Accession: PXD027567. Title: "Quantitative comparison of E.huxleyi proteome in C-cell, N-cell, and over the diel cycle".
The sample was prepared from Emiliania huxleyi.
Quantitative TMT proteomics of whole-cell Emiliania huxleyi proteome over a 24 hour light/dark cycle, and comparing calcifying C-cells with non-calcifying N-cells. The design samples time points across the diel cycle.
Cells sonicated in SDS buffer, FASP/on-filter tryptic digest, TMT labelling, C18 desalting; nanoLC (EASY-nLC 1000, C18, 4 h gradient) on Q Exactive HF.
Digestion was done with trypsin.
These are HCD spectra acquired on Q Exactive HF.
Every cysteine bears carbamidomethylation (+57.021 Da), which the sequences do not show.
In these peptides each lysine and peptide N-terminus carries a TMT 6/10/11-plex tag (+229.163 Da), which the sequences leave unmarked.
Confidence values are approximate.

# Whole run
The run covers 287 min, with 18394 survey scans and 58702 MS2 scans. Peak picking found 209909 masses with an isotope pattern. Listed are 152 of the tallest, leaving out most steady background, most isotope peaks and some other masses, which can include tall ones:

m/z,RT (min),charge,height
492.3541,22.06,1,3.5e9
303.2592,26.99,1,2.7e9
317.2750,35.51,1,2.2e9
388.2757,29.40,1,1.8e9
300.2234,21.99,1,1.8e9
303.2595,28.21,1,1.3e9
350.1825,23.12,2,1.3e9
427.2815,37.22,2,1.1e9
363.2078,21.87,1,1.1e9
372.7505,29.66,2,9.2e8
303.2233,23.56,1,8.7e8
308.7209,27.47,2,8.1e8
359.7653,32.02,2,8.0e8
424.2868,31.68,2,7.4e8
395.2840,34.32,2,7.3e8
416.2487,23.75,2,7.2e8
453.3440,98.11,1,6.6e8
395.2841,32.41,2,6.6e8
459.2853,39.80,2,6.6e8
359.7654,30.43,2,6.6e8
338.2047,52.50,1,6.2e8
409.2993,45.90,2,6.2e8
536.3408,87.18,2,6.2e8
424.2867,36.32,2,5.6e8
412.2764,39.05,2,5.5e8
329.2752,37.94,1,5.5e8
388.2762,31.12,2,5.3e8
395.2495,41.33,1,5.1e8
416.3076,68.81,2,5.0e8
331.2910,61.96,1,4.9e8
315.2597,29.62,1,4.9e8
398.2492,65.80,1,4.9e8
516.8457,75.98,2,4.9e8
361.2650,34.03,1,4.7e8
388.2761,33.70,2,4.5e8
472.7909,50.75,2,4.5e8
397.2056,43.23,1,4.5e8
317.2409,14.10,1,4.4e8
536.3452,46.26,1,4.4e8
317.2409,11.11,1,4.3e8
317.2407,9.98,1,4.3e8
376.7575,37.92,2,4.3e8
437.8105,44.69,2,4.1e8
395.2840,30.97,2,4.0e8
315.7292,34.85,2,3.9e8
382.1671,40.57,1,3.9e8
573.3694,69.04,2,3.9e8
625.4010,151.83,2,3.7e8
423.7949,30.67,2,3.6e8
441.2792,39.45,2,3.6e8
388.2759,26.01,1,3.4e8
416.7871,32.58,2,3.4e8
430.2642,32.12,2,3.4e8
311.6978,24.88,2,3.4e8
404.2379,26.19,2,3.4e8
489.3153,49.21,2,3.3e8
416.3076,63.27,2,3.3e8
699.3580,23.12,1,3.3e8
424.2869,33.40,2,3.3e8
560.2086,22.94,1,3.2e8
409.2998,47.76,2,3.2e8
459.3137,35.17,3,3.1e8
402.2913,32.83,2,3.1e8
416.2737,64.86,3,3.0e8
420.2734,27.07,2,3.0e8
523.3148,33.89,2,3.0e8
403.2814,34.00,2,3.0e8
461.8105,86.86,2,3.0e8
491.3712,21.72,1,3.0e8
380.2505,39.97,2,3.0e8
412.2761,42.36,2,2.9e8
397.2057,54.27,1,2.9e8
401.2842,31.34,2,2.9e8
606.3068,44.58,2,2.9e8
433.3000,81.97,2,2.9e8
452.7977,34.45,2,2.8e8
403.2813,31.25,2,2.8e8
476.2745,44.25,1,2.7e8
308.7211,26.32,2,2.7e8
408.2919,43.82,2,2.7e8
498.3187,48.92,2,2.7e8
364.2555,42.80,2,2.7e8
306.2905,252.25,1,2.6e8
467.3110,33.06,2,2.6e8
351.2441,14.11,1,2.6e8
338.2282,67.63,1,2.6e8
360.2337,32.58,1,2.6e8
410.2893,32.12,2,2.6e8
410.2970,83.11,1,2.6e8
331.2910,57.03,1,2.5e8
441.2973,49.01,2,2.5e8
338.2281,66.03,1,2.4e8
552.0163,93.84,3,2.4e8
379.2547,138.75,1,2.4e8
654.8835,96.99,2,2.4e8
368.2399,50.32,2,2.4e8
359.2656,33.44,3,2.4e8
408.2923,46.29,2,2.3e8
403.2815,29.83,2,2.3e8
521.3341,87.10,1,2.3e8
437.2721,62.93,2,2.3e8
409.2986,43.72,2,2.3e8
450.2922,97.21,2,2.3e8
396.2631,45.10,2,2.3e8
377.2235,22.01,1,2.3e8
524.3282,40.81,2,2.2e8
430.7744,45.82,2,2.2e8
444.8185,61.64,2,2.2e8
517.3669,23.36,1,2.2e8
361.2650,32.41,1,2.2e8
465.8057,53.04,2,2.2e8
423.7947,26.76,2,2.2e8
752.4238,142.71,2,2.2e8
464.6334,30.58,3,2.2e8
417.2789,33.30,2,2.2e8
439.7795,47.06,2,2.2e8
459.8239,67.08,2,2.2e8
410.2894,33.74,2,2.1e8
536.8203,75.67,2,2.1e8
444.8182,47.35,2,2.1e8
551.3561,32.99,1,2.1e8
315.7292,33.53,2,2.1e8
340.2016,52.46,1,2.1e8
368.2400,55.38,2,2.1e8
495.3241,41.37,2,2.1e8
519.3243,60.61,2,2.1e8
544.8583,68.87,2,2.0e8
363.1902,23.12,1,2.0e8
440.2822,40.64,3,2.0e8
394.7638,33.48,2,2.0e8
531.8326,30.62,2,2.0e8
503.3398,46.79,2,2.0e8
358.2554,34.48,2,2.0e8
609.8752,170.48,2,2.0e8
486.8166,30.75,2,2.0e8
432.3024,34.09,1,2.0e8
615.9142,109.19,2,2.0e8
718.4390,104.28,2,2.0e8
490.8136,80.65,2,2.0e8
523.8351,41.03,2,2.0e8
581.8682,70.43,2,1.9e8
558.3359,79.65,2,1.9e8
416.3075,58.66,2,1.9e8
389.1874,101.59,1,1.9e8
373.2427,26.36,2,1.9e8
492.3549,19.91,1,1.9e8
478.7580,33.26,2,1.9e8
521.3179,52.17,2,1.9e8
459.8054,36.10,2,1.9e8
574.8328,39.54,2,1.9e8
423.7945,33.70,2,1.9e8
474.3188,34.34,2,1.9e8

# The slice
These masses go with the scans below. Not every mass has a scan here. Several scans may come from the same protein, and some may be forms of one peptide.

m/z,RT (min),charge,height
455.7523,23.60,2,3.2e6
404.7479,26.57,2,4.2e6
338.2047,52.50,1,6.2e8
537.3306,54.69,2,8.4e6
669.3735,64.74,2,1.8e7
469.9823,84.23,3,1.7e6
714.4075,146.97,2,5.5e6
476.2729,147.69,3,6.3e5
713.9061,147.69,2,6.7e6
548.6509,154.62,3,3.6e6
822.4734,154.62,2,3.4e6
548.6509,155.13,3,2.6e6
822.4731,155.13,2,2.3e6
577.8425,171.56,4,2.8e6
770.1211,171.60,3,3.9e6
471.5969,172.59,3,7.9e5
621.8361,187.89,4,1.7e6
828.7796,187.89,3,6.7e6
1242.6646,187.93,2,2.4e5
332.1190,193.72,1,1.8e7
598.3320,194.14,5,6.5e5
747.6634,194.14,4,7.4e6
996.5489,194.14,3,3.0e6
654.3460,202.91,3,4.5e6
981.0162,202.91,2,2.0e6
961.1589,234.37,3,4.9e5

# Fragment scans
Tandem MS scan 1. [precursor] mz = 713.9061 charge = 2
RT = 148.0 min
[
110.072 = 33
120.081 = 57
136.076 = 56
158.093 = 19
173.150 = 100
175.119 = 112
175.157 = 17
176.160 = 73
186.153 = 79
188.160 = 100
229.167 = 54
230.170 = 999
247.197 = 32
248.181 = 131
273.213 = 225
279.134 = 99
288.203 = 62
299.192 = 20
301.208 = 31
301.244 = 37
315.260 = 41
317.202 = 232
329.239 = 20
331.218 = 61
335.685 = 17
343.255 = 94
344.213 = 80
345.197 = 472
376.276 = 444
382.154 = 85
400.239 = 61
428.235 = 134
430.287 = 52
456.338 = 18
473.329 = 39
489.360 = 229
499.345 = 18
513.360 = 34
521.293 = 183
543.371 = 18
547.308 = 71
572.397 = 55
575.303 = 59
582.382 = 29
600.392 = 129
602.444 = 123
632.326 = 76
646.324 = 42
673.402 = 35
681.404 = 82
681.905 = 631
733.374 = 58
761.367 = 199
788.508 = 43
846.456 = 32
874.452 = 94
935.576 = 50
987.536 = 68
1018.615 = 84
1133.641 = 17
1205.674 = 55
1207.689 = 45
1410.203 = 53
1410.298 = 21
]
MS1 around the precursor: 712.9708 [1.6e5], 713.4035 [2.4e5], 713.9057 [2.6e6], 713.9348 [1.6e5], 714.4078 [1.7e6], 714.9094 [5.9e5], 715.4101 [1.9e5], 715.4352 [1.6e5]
Annotated peaks:
- y1 +K, 376.276
- y2 +L, 489.360
- y3 +I, 602.444
- y5 +GE, 788.508
- y6 +F, 935.576
- b1 +D, 345.197
- y7-CH4SO, 1018.615
- b2-CH4SO, 428.235
- b3-CH4SO, 575.303
- b4-CH4SO, 632.326
- b5-CH4SO, 761.367
- b6-CH4SO, 874.452
- b7-CH4SO, 987.536
- a1, 317.202
- p-CH4SO++, 681.905
- imm. F, 120.081
- cleaved tag, 230.170
Suggested sequence: DM(ox)FGEILK 99%
Protein: Acetyl-CoA carboxylase (EHUX00137_LOCUS42096, A0A7S3X210)

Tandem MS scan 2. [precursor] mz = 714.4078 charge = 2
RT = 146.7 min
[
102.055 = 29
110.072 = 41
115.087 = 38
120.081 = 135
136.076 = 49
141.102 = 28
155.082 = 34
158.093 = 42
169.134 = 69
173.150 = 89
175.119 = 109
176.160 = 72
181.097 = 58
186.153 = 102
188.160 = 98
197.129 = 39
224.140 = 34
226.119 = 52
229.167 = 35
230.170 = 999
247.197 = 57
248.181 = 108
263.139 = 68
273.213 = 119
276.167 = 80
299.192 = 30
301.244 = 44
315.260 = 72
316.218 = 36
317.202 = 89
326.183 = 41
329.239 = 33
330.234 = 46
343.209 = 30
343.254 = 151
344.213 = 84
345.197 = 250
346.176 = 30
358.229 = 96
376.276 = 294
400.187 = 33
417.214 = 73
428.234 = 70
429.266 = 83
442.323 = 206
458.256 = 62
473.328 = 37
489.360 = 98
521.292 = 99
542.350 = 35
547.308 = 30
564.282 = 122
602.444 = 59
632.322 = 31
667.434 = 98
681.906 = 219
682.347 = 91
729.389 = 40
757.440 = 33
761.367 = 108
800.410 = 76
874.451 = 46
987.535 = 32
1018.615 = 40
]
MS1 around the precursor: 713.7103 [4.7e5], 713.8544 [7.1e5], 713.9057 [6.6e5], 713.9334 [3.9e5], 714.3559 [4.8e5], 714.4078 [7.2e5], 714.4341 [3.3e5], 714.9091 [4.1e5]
Annotated peaks:
- y1 +K, 376.276
- y2 +L, 489.360
- y3 +I, 602.444
- b1 +D, 345.197
- y7-CH4SO, 1018.615
- b2-CH4SO, 428.234
- b4-CH4SO, 632.322
- b5-CH4SO, 761.367
- b6-CH4SO, 874.451
- b7-CH4SO, 987.535
- a1, 317.202
- p-CH4SO++, 681.906
- imm. E, 102.055
- imm. F, 120.081
- cleaved tag, 230.170
Suggested sequence: DM(ox)FGEILK picked at isotope +1 98%
Protein: Acetyl-CoA carboxylase (EHUX00137_LOCUS42096, A0A7S3X210)

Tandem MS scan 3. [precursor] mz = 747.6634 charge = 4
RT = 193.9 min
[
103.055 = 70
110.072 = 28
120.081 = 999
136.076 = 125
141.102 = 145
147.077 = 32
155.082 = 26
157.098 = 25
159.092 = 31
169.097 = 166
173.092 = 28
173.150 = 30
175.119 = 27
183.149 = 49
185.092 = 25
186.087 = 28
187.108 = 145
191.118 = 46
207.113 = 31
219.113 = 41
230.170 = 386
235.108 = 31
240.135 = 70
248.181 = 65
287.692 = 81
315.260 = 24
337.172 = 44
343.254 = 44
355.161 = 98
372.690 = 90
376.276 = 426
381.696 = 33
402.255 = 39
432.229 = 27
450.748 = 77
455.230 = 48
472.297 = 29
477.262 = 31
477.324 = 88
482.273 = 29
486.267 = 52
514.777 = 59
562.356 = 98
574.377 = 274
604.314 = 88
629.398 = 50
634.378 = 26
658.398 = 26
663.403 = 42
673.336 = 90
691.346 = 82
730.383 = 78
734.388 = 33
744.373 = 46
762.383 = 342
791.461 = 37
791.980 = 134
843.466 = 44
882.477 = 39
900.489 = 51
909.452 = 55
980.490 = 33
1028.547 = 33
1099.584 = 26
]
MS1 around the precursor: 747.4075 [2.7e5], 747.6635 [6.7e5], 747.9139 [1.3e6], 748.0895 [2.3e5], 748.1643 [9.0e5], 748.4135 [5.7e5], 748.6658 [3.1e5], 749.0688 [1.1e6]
Annotated peaks:
- y1 +K, 376.276
- y2 +T, 477.324
- y3 +P, 574.377
- y3++, 287.692
- y9++, 629.398
- y12++ +PID, 791.980
- b2 +TA, 402.255
- b4 +SD, 604.314
- b5 +S, 691.346
- b6 +A, 762.383
- b7 +F, 909.452
- b8 +A, 980.490
- b5-H2O, 673.336
- b6-H2O, 744.373
- a6, 734.388
- int. AP-CO, 141.102
- int. AP, 169.097
- int. AF-CO, 191.118
- int. AF, 219.113
- int. AAP, 240.135
- int. PAAD, 355.161
- int. PIDR, 482.273
- imm. F, 120.081
- cleaved tag, 230.170
Suggested sequence: TASDSAFAAPAADPIDRPIGFLPTK 90%
Protein: Acetyl-CoA carboxylase (EHUX00137_LOCUS42096, A0A7S3X210)

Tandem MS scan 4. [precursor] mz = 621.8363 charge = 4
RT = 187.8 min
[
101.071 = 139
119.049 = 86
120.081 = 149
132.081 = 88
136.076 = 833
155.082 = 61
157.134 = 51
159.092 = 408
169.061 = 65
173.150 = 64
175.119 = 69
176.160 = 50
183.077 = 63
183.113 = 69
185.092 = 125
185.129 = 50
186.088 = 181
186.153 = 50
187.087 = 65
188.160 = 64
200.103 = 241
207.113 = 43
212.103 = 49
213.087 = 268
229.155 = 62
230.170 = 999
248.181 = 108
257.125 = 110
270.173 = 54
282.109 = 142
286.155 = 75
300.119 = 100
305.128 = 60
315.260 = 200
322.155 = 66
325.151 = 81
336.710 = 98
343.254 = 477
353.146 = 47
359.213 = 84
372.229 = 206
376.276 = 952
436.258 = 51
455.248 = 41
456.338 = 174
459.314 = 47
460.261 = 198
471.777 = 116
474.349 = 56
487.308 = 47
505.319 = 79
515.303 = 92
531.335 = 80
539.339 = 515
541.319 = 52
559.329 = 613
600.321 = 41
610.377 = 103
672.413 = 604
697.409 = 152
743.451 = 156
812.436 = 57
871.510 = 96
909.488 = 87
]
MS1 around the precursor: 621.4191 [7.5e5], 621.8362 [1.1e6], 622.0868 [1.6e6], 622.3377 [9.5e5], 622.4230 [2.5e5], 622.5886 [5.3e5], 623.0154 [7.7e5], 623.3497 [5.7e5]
Annotated peaks:
- y1 +K, 376.276
- y2 +Y, 539.339
- y2++, 270.173
- y3 +A, 610.377
- y4 +S, 697.409
- y5 +D, 812.436
- y6 +P, 909.488
- y6++, 455.248
- b1 +E, 359.213
- b2 +T, 460.261
- b3 +V, 559.329
- b4 +L, 672.413
- b5 +A, 743.451
- b6 +Q, 871.510
- b3-H2O, 541.319
- a3, 531.335
- int. LA-CO, 157.134
- int. PD-CO, 185.092
- int. LA, 185.129
- int. GQ, 186.088
- int. AQ, 200.103
- int. PD, 213.087
- int. QAG, 257.125
- int. PDS-H2O, 282.109
- int. VW, 286.155
- int. PDS, 300.119
- imm. Q, 101.071
- imm. Y, 136.076
- imm. W, 159.092
- cleaved tag, 230.170
Suggested sequence: ETVLAQAGQVWYPDSAYK 99%
Protein: Acetyl-CoA carboxylase (EHUX00137_LOCUS42096, A0A7S3X210)

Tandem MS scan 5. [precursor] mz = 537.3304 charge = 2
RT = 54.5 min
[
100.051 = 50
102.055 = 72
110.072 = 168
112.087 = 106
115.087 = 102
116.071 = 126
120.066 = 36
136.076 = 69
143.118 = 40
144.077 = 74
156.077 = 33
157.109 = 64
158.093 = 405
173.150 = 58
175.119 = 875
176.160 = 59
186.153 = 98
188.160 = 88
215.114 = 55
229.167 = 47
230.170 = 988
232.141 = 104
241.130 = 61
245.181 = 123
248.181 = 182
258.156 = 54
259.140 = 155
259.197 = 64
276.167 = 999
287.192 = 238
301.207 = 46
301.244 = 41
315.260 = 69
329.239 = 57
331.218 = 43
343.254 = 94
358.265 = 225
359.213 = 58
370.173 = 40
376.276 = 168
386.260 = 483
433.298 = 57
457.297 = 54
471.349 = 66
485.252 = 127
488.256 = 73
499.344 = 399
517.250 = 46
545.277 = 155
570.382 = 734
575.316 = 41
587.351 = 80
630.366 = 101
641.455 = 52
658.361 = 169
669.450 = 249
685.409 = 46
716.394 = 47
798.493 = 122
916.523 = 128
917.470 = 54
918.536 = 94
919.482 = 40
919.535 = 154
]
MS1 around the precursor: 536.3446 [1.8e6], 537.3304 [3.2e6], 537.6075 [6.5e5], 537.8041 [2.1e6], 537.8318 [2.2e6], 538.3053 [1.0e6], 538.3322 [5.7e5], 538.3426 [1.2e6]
Annotated peaks:
- y1 +R, 175.119
- y2 +T, 276.167
- y5 +AVE, 575.316
- b1 +G, 287.192
- b2 +V, 386.260
- b3 +I, 499.344
- b4 +A, 570.382
- b5 +V, 669.450
- b6 +E, 798.493
- y1-H2O, 157.109
- y1-NH3, 158.093
- y2-H2O, 258.156
- y2-NH3, 259.140
- a1, 259.197
- a2, 358.265
- a3, 471.349
- a5, 641.455
- imm. E, 102.055
- imm. R-NH3, 112.087
- cleaved tag, 230.170
Suggested sequence: GVIAVETR 99%
Protein: Acetyl-CoA carboxylase (EHUX00137_LOCUS42096, A0A7S3X210)

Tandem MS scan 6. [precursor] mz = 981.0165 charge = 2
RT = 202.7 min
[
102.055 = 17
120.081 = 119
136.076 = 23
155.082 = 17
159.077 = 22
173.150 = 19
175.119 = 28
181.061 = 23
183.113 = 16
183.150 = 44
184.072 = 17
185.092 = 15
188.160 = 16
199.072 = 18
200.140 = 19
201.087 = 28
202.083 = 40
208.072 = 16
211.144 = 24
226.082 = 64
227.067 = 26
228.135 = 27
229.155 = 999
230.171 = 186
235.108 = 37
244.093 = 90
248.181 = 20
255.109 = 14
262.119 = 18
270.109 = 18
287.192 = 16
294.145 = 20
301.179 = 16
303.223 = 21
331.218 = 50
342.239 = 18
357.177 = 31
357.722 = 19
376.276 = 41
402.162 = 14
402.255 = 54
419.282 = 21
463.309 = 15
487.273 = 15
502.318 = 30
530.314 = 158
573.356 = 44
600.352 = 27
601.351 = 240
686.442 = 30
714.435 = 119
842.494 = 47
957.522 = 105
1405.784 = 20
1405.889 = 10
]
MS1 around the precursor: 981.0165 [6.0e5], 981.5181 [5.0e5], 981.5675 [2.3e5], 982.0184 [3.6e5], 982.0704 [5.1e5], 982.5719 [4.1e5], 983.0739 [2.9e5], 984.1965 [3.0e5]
Annotated peaks:
- y2 +PL, 229.155
- y3 +L, 342.239
- b1 +T, 331.218
- b2 +A, 402.255
- b3 +Q, 530.314
- b4 +A, 601.351
- b5 +I, 714.435
- b6 +Q, 842.494
- b7 +D, 957.522
- y2-H2O, 211.144
- a1, 303.223
- a3, 502.318
- a4, 573.356
- a5, 686.442
- int. SA, 159.077
- int. NS-H2O, 184.072
- int. NL-CO, 200.140
- int. AE, 201.087
- int. NS, 202.083
- int. NL, 228.135
- int. QD, 244.093
- int. FN, 262.119
- int. IQD, 357.177
- int. NSAE, 402.162
- imm. E, 102.055
- imm. F, 120.081
- cleaved tag, 230.171
Suggested sequence: TAQAIQDFNSAENLPL 99%
Protein: Acetyl-CoA carboxylase (EHUX00137_LOCUS42096, A0A7S3X210)

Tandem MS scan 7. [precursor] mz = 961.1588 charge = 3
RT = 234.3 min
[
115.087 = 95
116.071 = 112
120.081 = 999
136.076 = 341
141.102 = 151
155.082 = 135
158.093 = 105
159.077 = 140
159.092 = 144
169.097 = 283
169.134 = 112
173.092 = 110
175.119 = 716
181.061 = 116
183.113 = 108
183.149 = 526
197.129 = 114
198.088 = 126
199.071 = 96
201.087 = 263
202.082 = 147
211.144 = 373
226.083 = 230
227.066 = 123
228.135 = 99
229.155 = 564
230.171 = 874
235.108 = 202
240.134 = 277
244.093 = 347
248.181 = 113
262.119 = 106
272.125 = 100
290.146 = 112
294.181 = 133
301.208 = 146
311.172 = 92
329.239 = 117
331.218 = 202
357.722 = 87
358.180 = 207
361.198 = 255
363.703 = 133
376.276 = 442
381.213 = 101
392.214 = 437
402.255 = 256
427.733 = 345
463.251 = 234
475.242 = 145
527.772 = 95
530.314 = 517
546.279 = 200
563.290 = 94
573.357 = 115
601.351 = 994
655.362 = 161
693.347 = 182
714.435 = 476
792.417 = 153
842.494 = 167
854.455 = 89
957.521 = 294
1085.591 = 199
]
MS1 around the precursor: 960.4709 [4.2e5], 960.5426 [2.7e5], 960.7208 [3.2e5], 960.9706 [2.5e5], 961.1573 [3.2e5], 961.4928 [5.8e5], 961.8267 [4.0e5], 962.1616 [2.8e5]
Against scan 6, this peptide measures about 920.44 Da heavier. Shared peaks include scan 6's b1, b2, b3, b4, b5, b6 and b7.
Annotated peaks:
- y1 +R, 175.119
- y2 +W, 361.198
- y3 +N, 475.242
- y4 +A, 546.279
- y5 +F, 693.347
- y6 +V, 792.417
- b1 +T, 331.218
- b2 +A, 402.255
- b3 +Q, 530.314
- b4 +A, 601.351
- b5 +I, 714.435
- b6 +Q, 842.494
- b7 +D, 957.521
- y1-NH3, 158.093
- y9-CH4SO, 1085.591
- a4, 573.357
- int. PLM(ox), 358.180
- imm. F, 120.081
- imm. W, 159.092
- cleaved tag, 230.171
Suggested sequence: TAQAIQDFNSAENLPLM(ox)VFANWR 99%
Protein: Acetyl-CoA carboxylase (EHUX00137_LOCUS42096, A0A7S3X210)

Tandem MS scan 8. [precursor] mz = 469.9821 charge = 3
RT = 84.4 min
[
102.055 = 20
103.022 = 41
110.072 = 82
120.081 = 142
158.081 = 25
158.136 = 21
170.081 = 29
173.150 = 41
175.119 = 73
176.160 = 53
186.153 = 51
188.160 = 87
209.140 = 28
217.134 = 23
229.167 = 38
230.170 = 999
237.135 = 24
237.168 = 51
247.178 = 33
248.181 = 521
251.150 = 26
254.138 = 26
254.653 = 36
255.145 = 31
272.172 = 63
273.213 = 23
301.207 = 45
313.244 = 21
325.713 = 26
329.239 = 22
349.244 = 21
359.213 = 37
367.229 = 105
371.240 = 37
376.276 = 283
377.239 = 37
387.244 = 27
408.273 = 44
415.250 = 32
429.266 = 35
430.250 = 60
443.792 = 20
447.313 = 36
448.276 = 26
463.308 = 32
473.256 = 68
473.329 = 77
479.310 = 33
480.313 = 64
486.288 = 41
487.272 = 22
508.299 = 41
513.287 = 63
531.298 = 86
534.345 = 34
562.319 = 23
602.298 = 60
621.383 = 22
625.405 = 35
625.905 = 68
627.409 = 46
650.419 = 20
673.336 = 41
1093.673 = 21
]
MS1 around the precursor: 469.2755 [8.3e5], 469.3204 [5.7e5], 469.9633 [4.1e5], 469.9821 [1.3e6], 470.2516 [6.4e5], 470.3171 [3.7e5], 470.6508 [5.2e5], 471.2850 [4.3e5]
Annotated peaks: no assignments
Suggested sequence: no confident match

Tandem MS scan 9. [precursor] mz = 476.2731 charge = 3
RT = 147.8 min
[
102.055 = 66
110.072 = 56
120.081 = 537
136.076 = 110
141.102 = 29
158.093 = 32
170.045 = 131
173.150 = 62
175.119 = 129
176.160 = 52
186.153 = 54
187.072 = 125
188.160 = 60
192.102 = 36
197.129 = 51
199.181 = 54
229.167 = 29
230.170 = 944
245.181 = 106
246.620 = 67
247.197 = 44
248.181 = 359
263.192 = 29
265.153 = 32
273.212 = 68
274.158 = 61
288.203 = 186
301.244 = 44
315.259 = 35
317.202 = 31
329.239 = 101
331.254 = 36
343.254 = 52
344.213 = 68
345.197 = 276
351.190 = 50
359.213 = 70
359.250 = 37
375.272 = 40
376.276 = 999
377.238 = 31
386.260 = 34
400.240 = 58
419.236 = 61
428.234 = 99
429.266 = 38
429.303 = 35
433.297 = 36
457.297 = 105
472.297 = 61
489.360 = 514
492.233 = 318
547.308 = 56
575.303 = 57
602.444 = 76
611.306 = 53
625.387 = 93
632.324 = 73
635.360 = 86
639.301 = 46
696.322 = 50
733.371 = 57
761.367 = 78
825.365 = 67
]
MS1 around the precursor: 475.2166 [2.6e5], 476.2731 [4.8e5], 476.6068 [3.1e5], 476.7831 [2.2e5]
The same neutral mass as scan 1, in a different charge state and at about the same time. Shared peaks include that scan's b1, y1, y2 and y3.
Annotated peaks:
- y1 +K, 376.276
- y2 +L, 489.360
- y2++, 245.181
- y3 +I, 602.444
- b1 +D, 345.197
- b2 +M(ox), 492.233
- b3 +F, 639.301
- b4 +G, 696.322
- b5 +E, 825.365
- y1-NH3, 359.250
- b2-CH4SO, 428.234
- b3-CH4SO, 575.303
- b4-CH4SO, 632.324
- b5-CH4SO, 761.367
- a1, 317.202
- a3, 611.306
- int. GE, 187.072
- imm. E, 102.055
- imm. F, 120.081
- cleaved tag, 230.170
Suggested sequence: DM(ox)FGEILK 99%
Protein: Acetyl-CoA carboxylase (EHUX00137_LOCUS42096, A0A7S3X210)

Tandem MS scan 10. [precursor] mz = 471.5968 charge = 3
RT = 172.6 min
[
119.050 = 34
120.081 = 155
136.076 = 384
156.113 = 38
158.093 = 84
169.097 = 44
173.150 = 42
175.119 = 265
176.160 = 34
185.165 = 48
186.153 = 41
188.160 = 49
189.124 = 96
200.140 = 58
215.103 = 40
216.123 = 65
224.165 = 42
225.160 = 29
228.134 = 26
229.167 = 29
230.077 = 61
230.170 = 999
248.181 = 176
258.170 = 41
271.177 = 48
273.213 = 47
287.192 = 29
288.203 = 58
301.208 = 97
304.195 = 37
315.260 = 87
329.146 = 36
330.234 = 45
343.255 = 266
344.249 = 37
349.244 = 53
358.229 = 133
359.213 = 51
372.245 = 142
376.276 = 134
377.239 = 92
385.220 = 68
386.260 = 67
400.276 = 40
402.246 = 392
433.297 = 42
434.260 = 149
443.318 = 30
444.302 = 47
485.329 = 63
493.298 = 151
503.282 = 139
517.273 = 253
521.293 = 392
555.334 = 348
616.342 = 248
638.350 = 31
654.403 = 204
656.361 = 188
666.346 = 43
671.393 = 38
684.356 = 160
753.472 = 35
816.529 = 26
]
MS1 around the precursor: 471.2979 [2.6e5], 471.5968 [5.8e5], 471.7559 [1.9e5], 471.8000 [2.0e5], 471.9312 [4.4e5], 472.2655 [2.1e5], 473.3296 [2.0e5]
Annotated peaks:
- y1 +R, 175.119
- y2 +L, 288.203
- y3 +N, 402.246
- y4 +D, 517.273
- y5 +V, 616.342
- b1 +F, 377.239
- b2 +G, 434.260
- b3 +S, 521.293
- b4 +Y, 684.356
- y1-NH3, 158.093
- y2-NH3, 271.177
- y3-NH3, 385.220
- b3-H2O, 503.282
- b4-H2O, 666.346
- a1, 349.244
- a3, 493.298
- a4, 656.361
- int. NL-CO, 200.140
- int. VD, 215.103
- int. NL, 228.134
- int. DN, 230.077
- int. VDN, 329.146
- imm. F, 120.081
- imm. Y, 136.076
- cleaved tag, 230.170
Suggested sequence: FGSYIVDNLR 99%
Protein: Acetyl-CoA carboxylase (EHUX00137_LOCUS42096, A0A7S3X210)

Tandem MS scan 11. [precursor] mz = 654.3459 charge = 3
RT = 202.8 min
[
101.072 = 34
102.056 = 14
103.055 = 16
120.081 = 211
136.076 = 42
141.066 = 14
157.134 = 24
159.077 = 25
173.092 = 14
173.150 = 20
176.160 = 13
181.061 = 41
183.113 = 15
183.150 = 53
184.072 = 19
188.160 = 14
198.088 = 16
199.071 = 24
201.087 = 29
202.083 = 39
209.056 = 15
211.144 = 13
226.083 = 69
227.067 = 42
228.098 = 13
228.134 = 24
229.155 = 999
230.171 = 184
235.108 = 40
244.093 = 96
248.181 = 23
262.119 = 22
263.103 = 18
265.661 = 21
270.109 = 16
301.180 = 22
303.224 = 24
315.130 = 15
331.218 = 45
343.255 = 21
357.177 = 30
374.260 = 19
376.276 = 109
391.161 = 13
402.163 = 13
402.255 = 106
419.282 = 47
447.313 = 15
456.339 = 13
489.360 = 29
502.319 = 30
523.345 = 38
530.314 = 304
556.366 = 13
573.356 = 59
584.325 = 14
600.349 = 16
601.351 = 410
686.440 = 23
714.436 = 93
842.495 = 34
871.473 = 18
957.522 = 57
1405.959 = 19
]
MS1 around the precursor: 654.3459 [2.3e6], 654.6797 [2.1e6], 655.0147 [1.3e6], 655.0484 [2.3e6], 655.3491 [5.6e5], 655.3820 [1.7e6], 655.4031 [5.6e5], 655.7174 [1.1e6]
Same neutral mass as scan 6, in a different charge state and at about the same time. Shared peaks include scan 6's b1, b2, b3, b4, b5, b6, b7 and y2.
Annotated peaks:
- y2 +PL, 229.155
- b1 +T, 331.218
- b2 +A, 402.255
- b3 +Q, 530.314
- b4 +A, 601.351
- b5 +I, 714.436
- b6 +Q, 842.495
- b7 +D, 957.522
- y2-H2O, 211.144
- b4-NH3, 584.325
- a1, 303.224
- a2, 374.260
- a3, 502.319
- a4, 573.356
- a5, 686.440
- int. SA-H2O, 141.066
- int. SA, 159.077
- int. AE-CO, 173.092
- int. NS-H2O, 184.072
- int. AE, 201.087
- int. NS, 202.083
- int. NL, 228.134
- int. DF-CO, 235.108
- int. QD, 244.093
- int. FN, 262.119
- int. DF, 263.103
- int. AEN, 315.130
- int. IQD, 357.177
- int. QDF, 391.161
- int. NSAE, 402.163
- imm. Q, 101.072
- imm. E, 102.056
- imm. F, 120.081
- cleaved tag, 230.171
Suggested sequence: TAQAIQDFNSAENLPL 99%
Protein: Acetyl-CoA carboxylase (EHUX00137_LOCUS42096, A0A7S3X210)

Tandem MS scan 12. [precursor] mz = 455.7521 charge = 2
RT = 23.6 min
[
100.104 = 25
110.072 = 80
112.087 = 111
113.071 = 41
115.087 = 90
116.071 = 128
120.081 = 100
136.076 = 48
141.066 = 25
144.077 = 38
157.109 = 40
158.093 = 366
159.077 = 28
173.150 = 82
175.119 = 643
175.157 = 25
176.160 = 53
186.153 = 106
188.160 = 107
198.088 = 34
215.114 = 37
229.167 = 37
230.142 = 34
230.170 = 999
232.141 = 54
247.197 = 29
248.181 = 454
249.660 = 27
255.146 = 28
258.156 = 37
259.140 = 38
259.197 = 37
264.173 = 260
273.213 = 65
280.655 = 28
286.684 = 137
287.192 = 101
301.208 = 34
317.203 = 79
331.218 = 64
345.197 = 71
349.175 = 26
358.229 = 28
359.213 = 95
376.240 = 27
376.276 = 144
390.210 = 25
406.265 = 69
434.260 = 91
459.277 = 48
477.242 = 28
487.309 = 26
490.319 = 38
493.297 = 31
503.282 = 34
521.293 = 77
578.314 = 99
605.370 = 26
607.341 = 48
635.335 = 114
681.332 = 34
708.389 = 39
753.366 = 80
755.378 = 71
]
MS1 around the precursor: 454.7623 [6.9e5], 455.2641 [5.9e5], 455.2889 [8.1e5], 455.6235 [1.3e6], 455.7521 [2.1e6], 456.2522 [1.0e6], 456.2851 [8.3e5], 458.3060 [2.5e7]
Annotated peaks:
- y1 +R, 175.119
- y4 +GGT, 390.210
- y5 +S, 477.242
- b1 +G, 287.192
- b2 +F, 434.260
- b3 +S, 521.293
- b4 +G, 578.314
- b5 +G, 635.335
- y1-H2O, 157.109
- y1-NH3, 158.093
- y2-H2O, 258.156
- y2-NH3, 259.140
- b3-H2O, 503.282
- a1, 259.197
- a2, 406.265
- a3, 493.297
- a5, 607.341
- imm. R-NH3, 112.087
- imm. F, 120.081
- cleaved tag, 230.170
Suggested sequence: GFSGGTR 98%
Protein: Acetyl-CoA carboxylase (EHUX00137_LOCUS42096, A0A7S3X210)

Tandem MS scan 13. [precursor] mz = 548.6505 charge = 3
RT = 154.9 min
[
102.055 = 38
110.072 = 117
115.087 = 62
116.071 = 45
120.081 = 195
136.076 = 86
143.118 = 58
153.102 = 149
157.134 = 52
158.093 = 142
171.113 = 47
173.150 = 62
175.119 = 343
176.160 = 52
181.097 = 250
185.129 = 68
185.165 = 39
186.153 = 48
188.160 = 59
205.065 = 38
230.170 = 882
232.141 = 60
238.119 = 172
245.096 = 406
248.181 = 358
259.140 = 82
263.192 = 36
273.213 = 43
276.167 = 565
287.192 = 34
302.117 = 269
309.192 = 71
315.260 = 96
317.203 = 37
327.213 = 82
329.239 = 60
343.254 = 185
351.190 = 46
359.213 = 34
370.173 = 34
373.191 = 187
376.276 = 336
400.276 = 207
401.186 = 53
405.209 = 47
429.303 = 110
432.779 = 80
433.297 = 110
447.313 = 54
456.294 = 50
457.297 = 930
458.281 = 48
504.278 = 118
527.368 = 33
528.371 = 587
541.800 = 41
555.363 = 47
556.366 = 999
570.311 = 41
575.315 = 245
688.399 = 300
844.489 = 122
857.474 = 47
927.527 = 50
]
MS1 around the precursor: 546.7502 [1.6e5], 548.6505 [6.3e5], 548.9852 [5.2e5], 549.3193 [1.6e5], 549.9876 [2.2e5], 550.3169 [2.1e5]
Relative to scan 5, the neutral mass is about 570.28 Da heavier. Shared peaks include that scan's y1, y2 and y5. Shifted by that mass: scan 5's b1 to 857.474 (b7 here).
Annotated peaks:
- y1 +R, 175.119
- y2 +T, 276.167
- y3 +E, 405.209
- y4 +V, 504.278
- y5 +A, 575.315
- y6 +I, 688.399
- y8 +GV, 844.489
- b1 +L, 343.254
- b2 +G, 400.276
- b3 +G, 457.297
- b4 +V, 556.366
- b7 +PM(ox)G, 857.474
- y1-NH3, 158.093
- y2-NH3, 259.140
- y9-CH4SO, 927.527
- a1, 315.260
- a3, 429.303
- a4, 528.371
- int. AV-CO, 143.118
- int. IA-CO, 157.134
- int. AV, 171.113
- int. IA, 185.129
- int. M(ox)G, 205.065
- int. PM(ox), 245.096
- int. PM(ox)G, 302.117
- int. GVPM(ox), 401.186
- imm. E, 102.055
- cleaved tag, 230.170
Suggested sequence: LGGVPM(ox)GVIAVETR 99%
Protein: Acetyl-CoA carboxylase (EHUX00137_LOCUS42096, A0A7S3X210)

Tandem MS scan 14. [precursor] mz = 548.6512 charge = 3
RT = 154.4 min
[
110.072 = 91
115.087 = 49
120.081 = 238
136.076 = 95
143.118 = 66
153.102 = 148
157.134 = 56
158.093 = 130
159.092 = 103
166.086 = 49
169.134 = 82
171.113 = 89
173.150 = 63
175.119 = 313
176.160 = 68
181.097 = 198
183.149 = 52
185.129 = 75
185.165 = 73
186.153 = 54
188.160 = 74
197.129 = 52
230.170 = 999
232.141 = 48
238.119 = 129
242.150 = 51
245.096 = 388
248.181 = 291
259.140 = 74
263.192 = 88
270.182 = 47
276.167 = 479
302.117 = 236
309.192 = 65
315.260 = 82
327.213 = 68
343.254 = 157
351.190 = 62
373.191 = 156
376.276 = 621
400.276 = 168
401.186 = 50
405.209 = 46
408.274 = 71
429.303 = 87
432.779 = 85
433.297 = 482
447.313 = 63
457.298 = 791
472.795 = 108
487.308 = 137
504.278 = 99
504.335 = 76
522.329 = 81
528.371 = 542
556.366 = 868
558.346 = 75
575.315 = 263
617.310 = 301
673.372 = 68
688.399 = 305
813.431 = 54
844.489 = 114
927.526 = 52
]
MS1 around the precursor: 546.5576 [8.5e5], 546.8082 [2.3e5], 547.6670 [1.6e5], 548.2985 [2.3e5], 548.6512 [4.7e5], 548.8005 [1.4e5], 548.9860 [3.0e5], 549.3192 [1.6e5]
Same precursor as scan 13. The peaks in common include that scan's b4, y1, y2, y3, y4, y5, y6 and y8.
Annotated peaks:
- y1 +R, 175.119
- y2 +T, 276.167
- y3 +E, 405.209
- y4 +V, 504.278
- y5 +A, 575.315
- y6 +I, 688.399
- y8 +GV, 844.489
- b1 +L, 343.254
- b2 +G, 400.276
- b3 +G, 457.298
- b4 +V, 556.366
- y1-NH3, 158.093
- y2-NH3, 259.140
- y9-CH4SO, 927.526
- a1, 315.260
- a3, 429.303
- a4, 528.371
- int. GVI, 270.182
- int. PM(ox)G, 302.117
- int. GVPM(ox), 401.186
- cleaved tag, 230.170
Suggested sequence: LGGVPM(ox)GVIAVETR 99%
Protein: Acetyl-CoA carboxylase (EHUX00137_LOCUS42096, A0A7S3X210)

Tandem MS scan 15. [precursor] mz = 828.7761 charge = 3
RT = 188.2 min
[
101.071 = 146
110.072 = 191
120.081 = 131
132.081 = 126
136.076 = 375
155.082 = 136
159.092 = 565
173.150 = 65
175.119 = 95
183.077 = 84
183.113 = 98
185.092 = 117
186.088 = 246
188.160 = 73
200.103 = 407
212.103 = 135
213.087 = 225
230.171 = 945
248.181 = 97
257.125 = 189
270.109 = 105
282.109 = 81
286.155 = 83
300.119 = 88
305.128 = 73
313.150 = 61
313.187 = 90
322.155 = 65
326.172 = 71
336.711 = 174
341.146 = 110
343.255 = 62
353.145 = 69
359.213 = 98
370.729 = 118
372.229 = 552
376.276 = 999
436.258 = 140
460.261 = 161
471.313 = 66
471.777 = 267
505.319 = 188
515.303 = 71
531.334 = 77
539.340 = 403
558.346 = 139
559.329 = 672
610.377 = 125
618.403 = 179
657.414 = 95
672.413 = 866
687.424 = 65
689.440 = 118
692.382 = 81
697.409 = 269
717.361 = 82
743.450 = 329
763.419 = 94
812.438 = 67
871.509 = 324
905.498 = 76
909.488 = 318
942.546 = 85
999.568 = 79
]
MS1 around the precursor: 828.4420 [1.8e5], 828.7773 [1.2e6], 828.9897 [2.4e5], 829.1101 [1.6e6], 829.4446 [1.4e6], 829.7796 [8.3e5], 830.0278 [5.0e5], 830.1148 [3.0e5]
The same neutral mass as scan 4, in a different charge state and at about the same time. Recurring here: scan 4's b5, b6, y1, y2, y3, y4, y5 and y6.
Annotated peaks:
- y1 +K, 376.276
- y2 +Y, 539.340
- y3 +A, 610.377
- y4 +S, 697.409
- y5 +D, 812.438
- y6 +P, 909.488
- b1 +E, 359.213
- b2 +T, 460.261
- b3 +V, 559.329
- b4 +L, 672.413
- b5 +A, 743.450
- b6 +Q, 871.509
- b7 +A, 942.546
- b8 +G, 999.568
- a3, 531.334
- int. PD-CO, 185.092
- int. GQ, 186.088
- int. AQ, 200.103
- int. PD, 213.087
- int. QAG, 257.125
- int. PDS-H2O, 282.109
- int. VW, 286.155
- int. PDS, 300.119
- int. LAQ, 313.187
- imm. Q, 101.071
- imm. Y, 136.076
- imm. W, 159.092
- cleaved tag, 230.171
Suggested sequence: ETVLAQAGQVWYPDSAYK 99%
Protein: Acetyl-CoA carboxylase (EHUX00137_LOCUS42096, A0A7S3X210)

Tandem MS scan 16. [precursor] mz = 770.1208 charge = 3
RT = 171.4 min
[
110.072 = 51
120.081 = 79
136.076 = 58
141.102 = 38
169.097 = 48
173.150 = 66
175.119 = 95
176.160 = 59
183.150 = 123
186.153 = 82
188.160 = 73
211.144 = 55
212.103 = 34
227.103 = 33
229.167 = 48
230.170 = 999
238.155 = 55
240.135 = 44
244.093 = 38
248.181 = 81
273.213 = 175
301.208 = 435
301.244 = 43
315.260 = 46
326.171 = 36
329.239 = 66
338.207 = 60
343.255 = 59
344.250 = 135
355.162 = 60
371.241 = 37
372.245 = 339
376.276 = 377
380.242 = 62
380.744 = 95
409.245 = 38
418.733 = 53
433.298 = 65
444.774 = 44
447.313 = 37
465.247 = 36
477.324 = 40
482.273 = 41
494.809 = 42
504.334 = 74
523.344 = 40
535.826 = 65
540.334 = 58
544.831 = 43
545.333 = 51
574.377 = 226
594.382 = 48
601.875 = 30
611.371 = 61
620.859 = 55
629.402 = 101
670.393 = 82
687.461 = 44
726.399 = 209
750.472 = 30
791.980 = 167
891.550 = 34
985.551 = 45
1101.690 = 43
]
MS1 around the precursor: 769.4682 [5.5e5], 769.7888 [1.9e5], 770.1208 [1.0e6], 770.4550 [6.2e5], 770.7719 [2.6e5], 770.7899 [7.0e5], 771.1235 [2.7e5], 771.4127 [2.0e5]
Relative to scan 3, the neutral mass is about 679.28 Da lighter. Shared peaks include scan 3's y1, y2, y3, y9++ and y12++. Shifted by that mass: that scan's b8 to 301.208 (b1 here).
Annotated peaks:
- y1 +K, 376.276
- y2 +T, 477.324
- y3 +P, 574.377
- y4 +L, 687.461
- y6 +GF, 891.550
- y8 +PI, 1101.690
- y9++ +R, 629.402
- y12++ +PID, 791.980
- b1 +A, 301.208
- b2 +A, 372.245
- b4 +PA, 540.334
- b5 +A, 611.371
- b6 +D, 726.399
- a1, 273.213
- a2, 344.250
- int. AP-CO, 141.102
- int. AP, 169.097
- int. PI-CO, 183.150
- int. PI, 211.144
- int. APA, 240.135
- int. DPI, 326.171
- int. PAAD, 355.162
- int. PIDR, 482.273
- imm. F, 120.081
- cleaved tag, 230.170
Suggested sequence: AAPAADPIDRPIGFLPTK 99%
Protein: Acetyl-CoA carboxylase (EHUX00137_LOCUS42096, A0A7S3X210)

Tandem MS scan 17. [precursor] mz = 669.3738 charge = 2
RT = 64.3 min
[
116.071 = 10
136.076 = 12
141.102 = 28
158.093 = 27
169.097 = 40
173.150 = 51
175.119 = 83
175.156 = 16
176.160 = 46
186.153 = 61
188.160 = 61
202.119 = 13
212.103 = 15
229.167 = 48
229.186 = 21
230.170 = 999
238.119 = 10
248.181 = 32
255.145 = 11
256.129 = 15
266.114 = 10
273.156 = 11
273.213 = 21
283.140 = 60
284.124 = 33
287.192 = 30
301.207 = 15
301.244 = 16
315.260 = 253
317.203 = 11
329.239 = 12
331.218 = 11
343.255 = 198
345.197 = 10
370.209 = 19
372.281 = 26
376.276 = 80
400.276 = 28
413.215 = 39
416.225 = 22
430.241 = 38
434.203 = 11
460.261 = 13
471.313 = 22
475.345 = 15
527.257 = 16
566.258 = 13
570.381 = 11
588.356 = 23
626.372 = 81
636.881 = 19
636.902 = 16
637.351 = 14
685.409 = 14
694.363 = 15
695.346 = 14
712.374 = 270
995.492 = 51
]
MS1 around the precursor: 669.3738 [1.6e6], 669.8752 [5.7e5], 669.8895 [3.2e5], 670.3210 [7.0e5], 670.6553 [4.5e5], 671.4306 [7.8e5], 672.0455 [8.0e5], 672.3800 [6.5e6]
Annotated peaks:
- y1 +R, 175.119
- y4 +PAS, 430.241
- y7 +PAN, 712.374
- y10 +PAD, 995.492
- b1 +I, 343.255
- b4 +PAD, 626.372
- y1-NH3, 158.093
- y4-NH3, 413.215
- y5-NH3, 527.257
- y7-H2O, 694.363
- y7-NH3, 695.346
- a1, 315.260
- int. PAS-H2O, 238.119
- int. PAS, 256.129
- int. PAN, 283.140
- int. PAD, 284.124
- int. PADPAN, 566.258
- cleaved tag, 230.170
Suggested sequence: IPADPANPASR 90%
Protein: Acetyl-CoA carboxylase (EHUX00137_LOCUS42096, A0A7S3X210)

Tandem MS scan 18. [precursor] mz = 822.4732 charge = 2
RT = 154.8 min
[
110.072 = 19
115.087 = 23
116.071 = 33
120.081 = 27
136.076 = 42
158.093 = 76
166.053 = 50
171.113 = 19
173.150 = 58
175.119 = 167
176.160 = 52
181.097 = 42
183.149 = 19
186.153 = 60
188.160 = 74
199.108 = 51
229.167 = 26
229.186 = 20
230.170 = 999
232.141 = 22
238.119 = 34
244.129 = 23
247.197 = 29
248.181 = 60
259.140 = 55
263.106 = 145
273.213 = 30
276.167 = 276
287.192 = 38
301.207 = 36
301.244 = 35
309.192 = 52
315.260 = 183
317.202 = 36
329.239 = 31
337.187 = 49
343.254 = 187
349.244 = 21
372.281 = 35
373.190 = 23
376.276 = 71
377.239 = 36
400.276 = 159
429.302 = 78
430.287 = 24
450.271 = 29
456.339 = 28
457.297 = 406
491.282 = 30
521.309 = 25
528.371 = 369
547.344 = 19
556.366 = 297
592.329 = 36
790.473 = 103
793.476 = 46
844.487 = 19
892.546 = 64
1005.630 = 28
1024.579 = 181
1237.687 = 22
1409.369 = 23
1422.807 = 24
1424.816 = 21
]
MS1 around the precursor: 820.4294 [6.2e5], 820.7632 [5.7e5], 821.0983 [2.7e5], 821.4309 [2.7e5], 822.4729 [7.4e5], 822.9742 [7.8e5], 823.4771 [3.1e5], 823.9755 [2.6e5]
Same neutral mass as scan 14, in a different charge state and at about the same time. Shared peaks include that scan's b1, b2, b3, b4, y1, y2 and y8.
Annotated peaks:
- y1 +R, 175.119
- y2 +T, 276.167
- y8, 844.487
- b1 +L, 343.254
- b2 +G, 400.276
- b3 +G, 457.297
- b4 +V, 556.366
- y1-NH3, 158.093
- y2-NH3, 259.140
- y10-CH4SO, 1024.579
- y13-CH4SO, 1237.687
- b7-CH4SO, 793.476
- b8-CH4SO, 892.546
- b9-CH4SO, 1005.630
- a1, 315.260
- a2, 372.281
- a3, 429.302
- a4, 528.371
- p-CH4SO++, 790.473
- cleaved tag, 230.170
Suggested sequence: LGGVPM(ox)GVIAVETR 99%
Protein: Acetyl-CoA carboxylase (EHUX00137_LOCUS42096, A0A7S3X210)

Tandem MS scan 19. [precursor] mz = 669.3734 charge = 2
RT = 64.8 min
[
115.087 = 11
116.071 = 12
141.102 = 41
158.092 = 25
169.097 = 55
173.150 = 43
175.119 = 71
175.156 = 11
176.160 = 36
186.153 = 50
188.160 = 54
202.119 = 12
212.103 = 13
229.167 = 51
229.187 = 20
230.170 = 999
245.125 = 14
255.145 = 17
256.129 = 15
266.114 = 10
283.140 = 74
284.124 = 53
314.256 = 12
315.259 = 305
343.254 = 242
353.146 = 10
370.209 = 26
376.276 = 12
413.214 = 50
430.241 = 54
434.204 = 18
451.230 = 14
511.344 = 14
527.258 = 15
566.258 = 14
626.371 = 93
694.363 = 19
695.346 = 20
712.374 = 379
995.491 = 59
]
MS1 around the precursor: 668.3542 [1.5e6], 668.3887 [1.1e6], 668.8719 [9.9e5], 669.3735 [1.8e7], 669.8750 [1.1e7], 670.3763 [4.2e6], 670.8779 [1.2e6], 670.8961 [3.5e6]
The same precursor as scan 17. Shared peaks include that scan's b1, b4, y1, y4, y7 and y10.
Annotated peaks:
- y1 +R, 175.119
- y4 +PAS, 430.241
- y7 +PAN, 712.374
- y10 +PAD, 995.491
- b1 +I, 343.254
- b3 +PA, 511.344
- b4 +D, 626.371
- y1-NH3, 158.092
- y2-NH3, 245.125
- y4-NH3, 413.214
- y5-NH3, 527.258
- y7-H2O, 694.363
- y7-NH3, 695.346
- a1, 315.259
- int. PA-CO, 141.102
- int. PA, 169.097
- int. NP, 212.103
- int. PAS, 256.129
- int. PAN, 283.140
- int. PAD, 284.124
- int. PANPA, 451.230
- int. PADPAN, 566.258
- cleaved tag, 230.170
Suggested sequence: IPADPANPASR 99%
Protein: Acetyl-CoA carboxylase (EHUX00137_LOCUS42096, A0A7S3X210)

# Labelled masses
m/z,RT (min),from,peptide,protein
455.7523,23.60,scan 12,GFSGGTR,Acetyl-CoA carboxylase (A0A7S3X210)
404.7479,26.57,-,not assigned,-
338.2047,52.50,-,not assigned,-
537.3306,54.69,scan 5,GVIAVETR,Acetyl-CoA carboxylase (A0A7S3X210)
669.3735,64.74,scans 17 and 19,IPADPANPASR,Acetyl-CoA carboxylase (A0A7S3X210)
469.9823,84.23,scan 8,not assigned,-
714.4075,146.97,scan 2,DM(ox)FGEILK picked at isotope +1,Acetyl-CoA carboxylase (A0A7S3X210)
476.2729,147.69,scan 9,DM(ox)FGEILK,Acetyl-CoA carboxylase (A0A7S3X210)
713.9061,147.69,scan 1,DM(ox)FGEILK,Acetyl-CoA carboxylase (A0A7S3X210)
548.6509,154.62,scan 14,LGGVPM(ox)GVIAVETR,Acetyl-CoA carboxylase (A0A7S3X210)
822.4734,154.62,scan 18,LGGVPM(ox)GVIAVETR,Acetyl-CoA carboxylase (A0A7S3X210)
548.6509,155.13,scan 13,LGGVPM(ox)GVIAVETR,Acetyl-CoA carboxylase (A0A7S3X210)
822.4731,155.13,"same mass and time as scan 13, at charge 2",LGGVPM(ox)GVIAVETR,Acetyl-CoA carboxylase (A0A7S3X210)
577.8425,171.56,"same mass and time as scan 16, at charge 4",AAPAADPIDRPIGFLPTK,Acetyl-CoA carboxylase (A0A7S3X210)
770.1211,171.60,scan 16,AAPAADPIDRPIGFLPTK,Acetyl-CoA carboxylase (A0A7S3X210)
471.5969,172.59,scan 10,FGSYIVDNLR,Acetyl-CoA carboxylase (A0A7S3X210)
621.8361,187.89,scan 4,ETVLAQAGQVWYPDSAYK,Acetyl-CoA carboxylase (A0A7S3X210)
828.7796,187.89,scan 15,ETVLAQAGQVWYPDSAYK,Acetyl-CoA carboxylase (A0A7S3X210)
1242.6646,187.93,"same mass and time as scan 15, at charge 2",ETVLAQAGQVWYPDSAYK,Acetyl-CoA carboxylase (A0A7S3X210)
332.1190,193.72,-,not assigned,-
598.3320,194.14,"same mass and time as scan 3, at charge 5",TASDSAFAAPAADPIDRPIGFLPTK,Acetyl-CoA carboxylase (A0A7S3X210)
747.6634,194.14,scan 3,TASDSAFAAPAADPIDRPIGFLPTK,Acetyl-CoA carboxylase (A0A7S3X210)
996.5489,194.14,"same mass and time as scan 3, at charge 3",TASDSAFAAPAADPIDRPIGFLPTK,Acetyl-CoA carboxylase (A0A7S3X210)
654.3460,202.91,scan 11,TAQAIQDFNSAENLPL,Acetyl-CoA carboxylase (A0A7S3X210)
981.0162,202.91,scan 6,TAQAIQDFNSAENLPL,Acetyl-CoA carboxylase (A0A7S3X210)
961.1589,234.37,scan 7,TAQAIQDFNSAENLPLM(ox)VFANWR,Acetyl-CoA carboxylase (A0A7S3X210)

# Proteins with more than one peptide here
- Scans 1, 2, 3, 4, 5, 6, 7, 9, 10, 11, 12, 13, 14, 15, 16, 17, 18 and 19: 11 peptides of Acetyl-CoA carboxylase (EHUX00137_LOCUS42096, A0A7S3X210). These scans cover residues 1802-1826, 1873-1886 and 1892-1968 of its 2008 residues.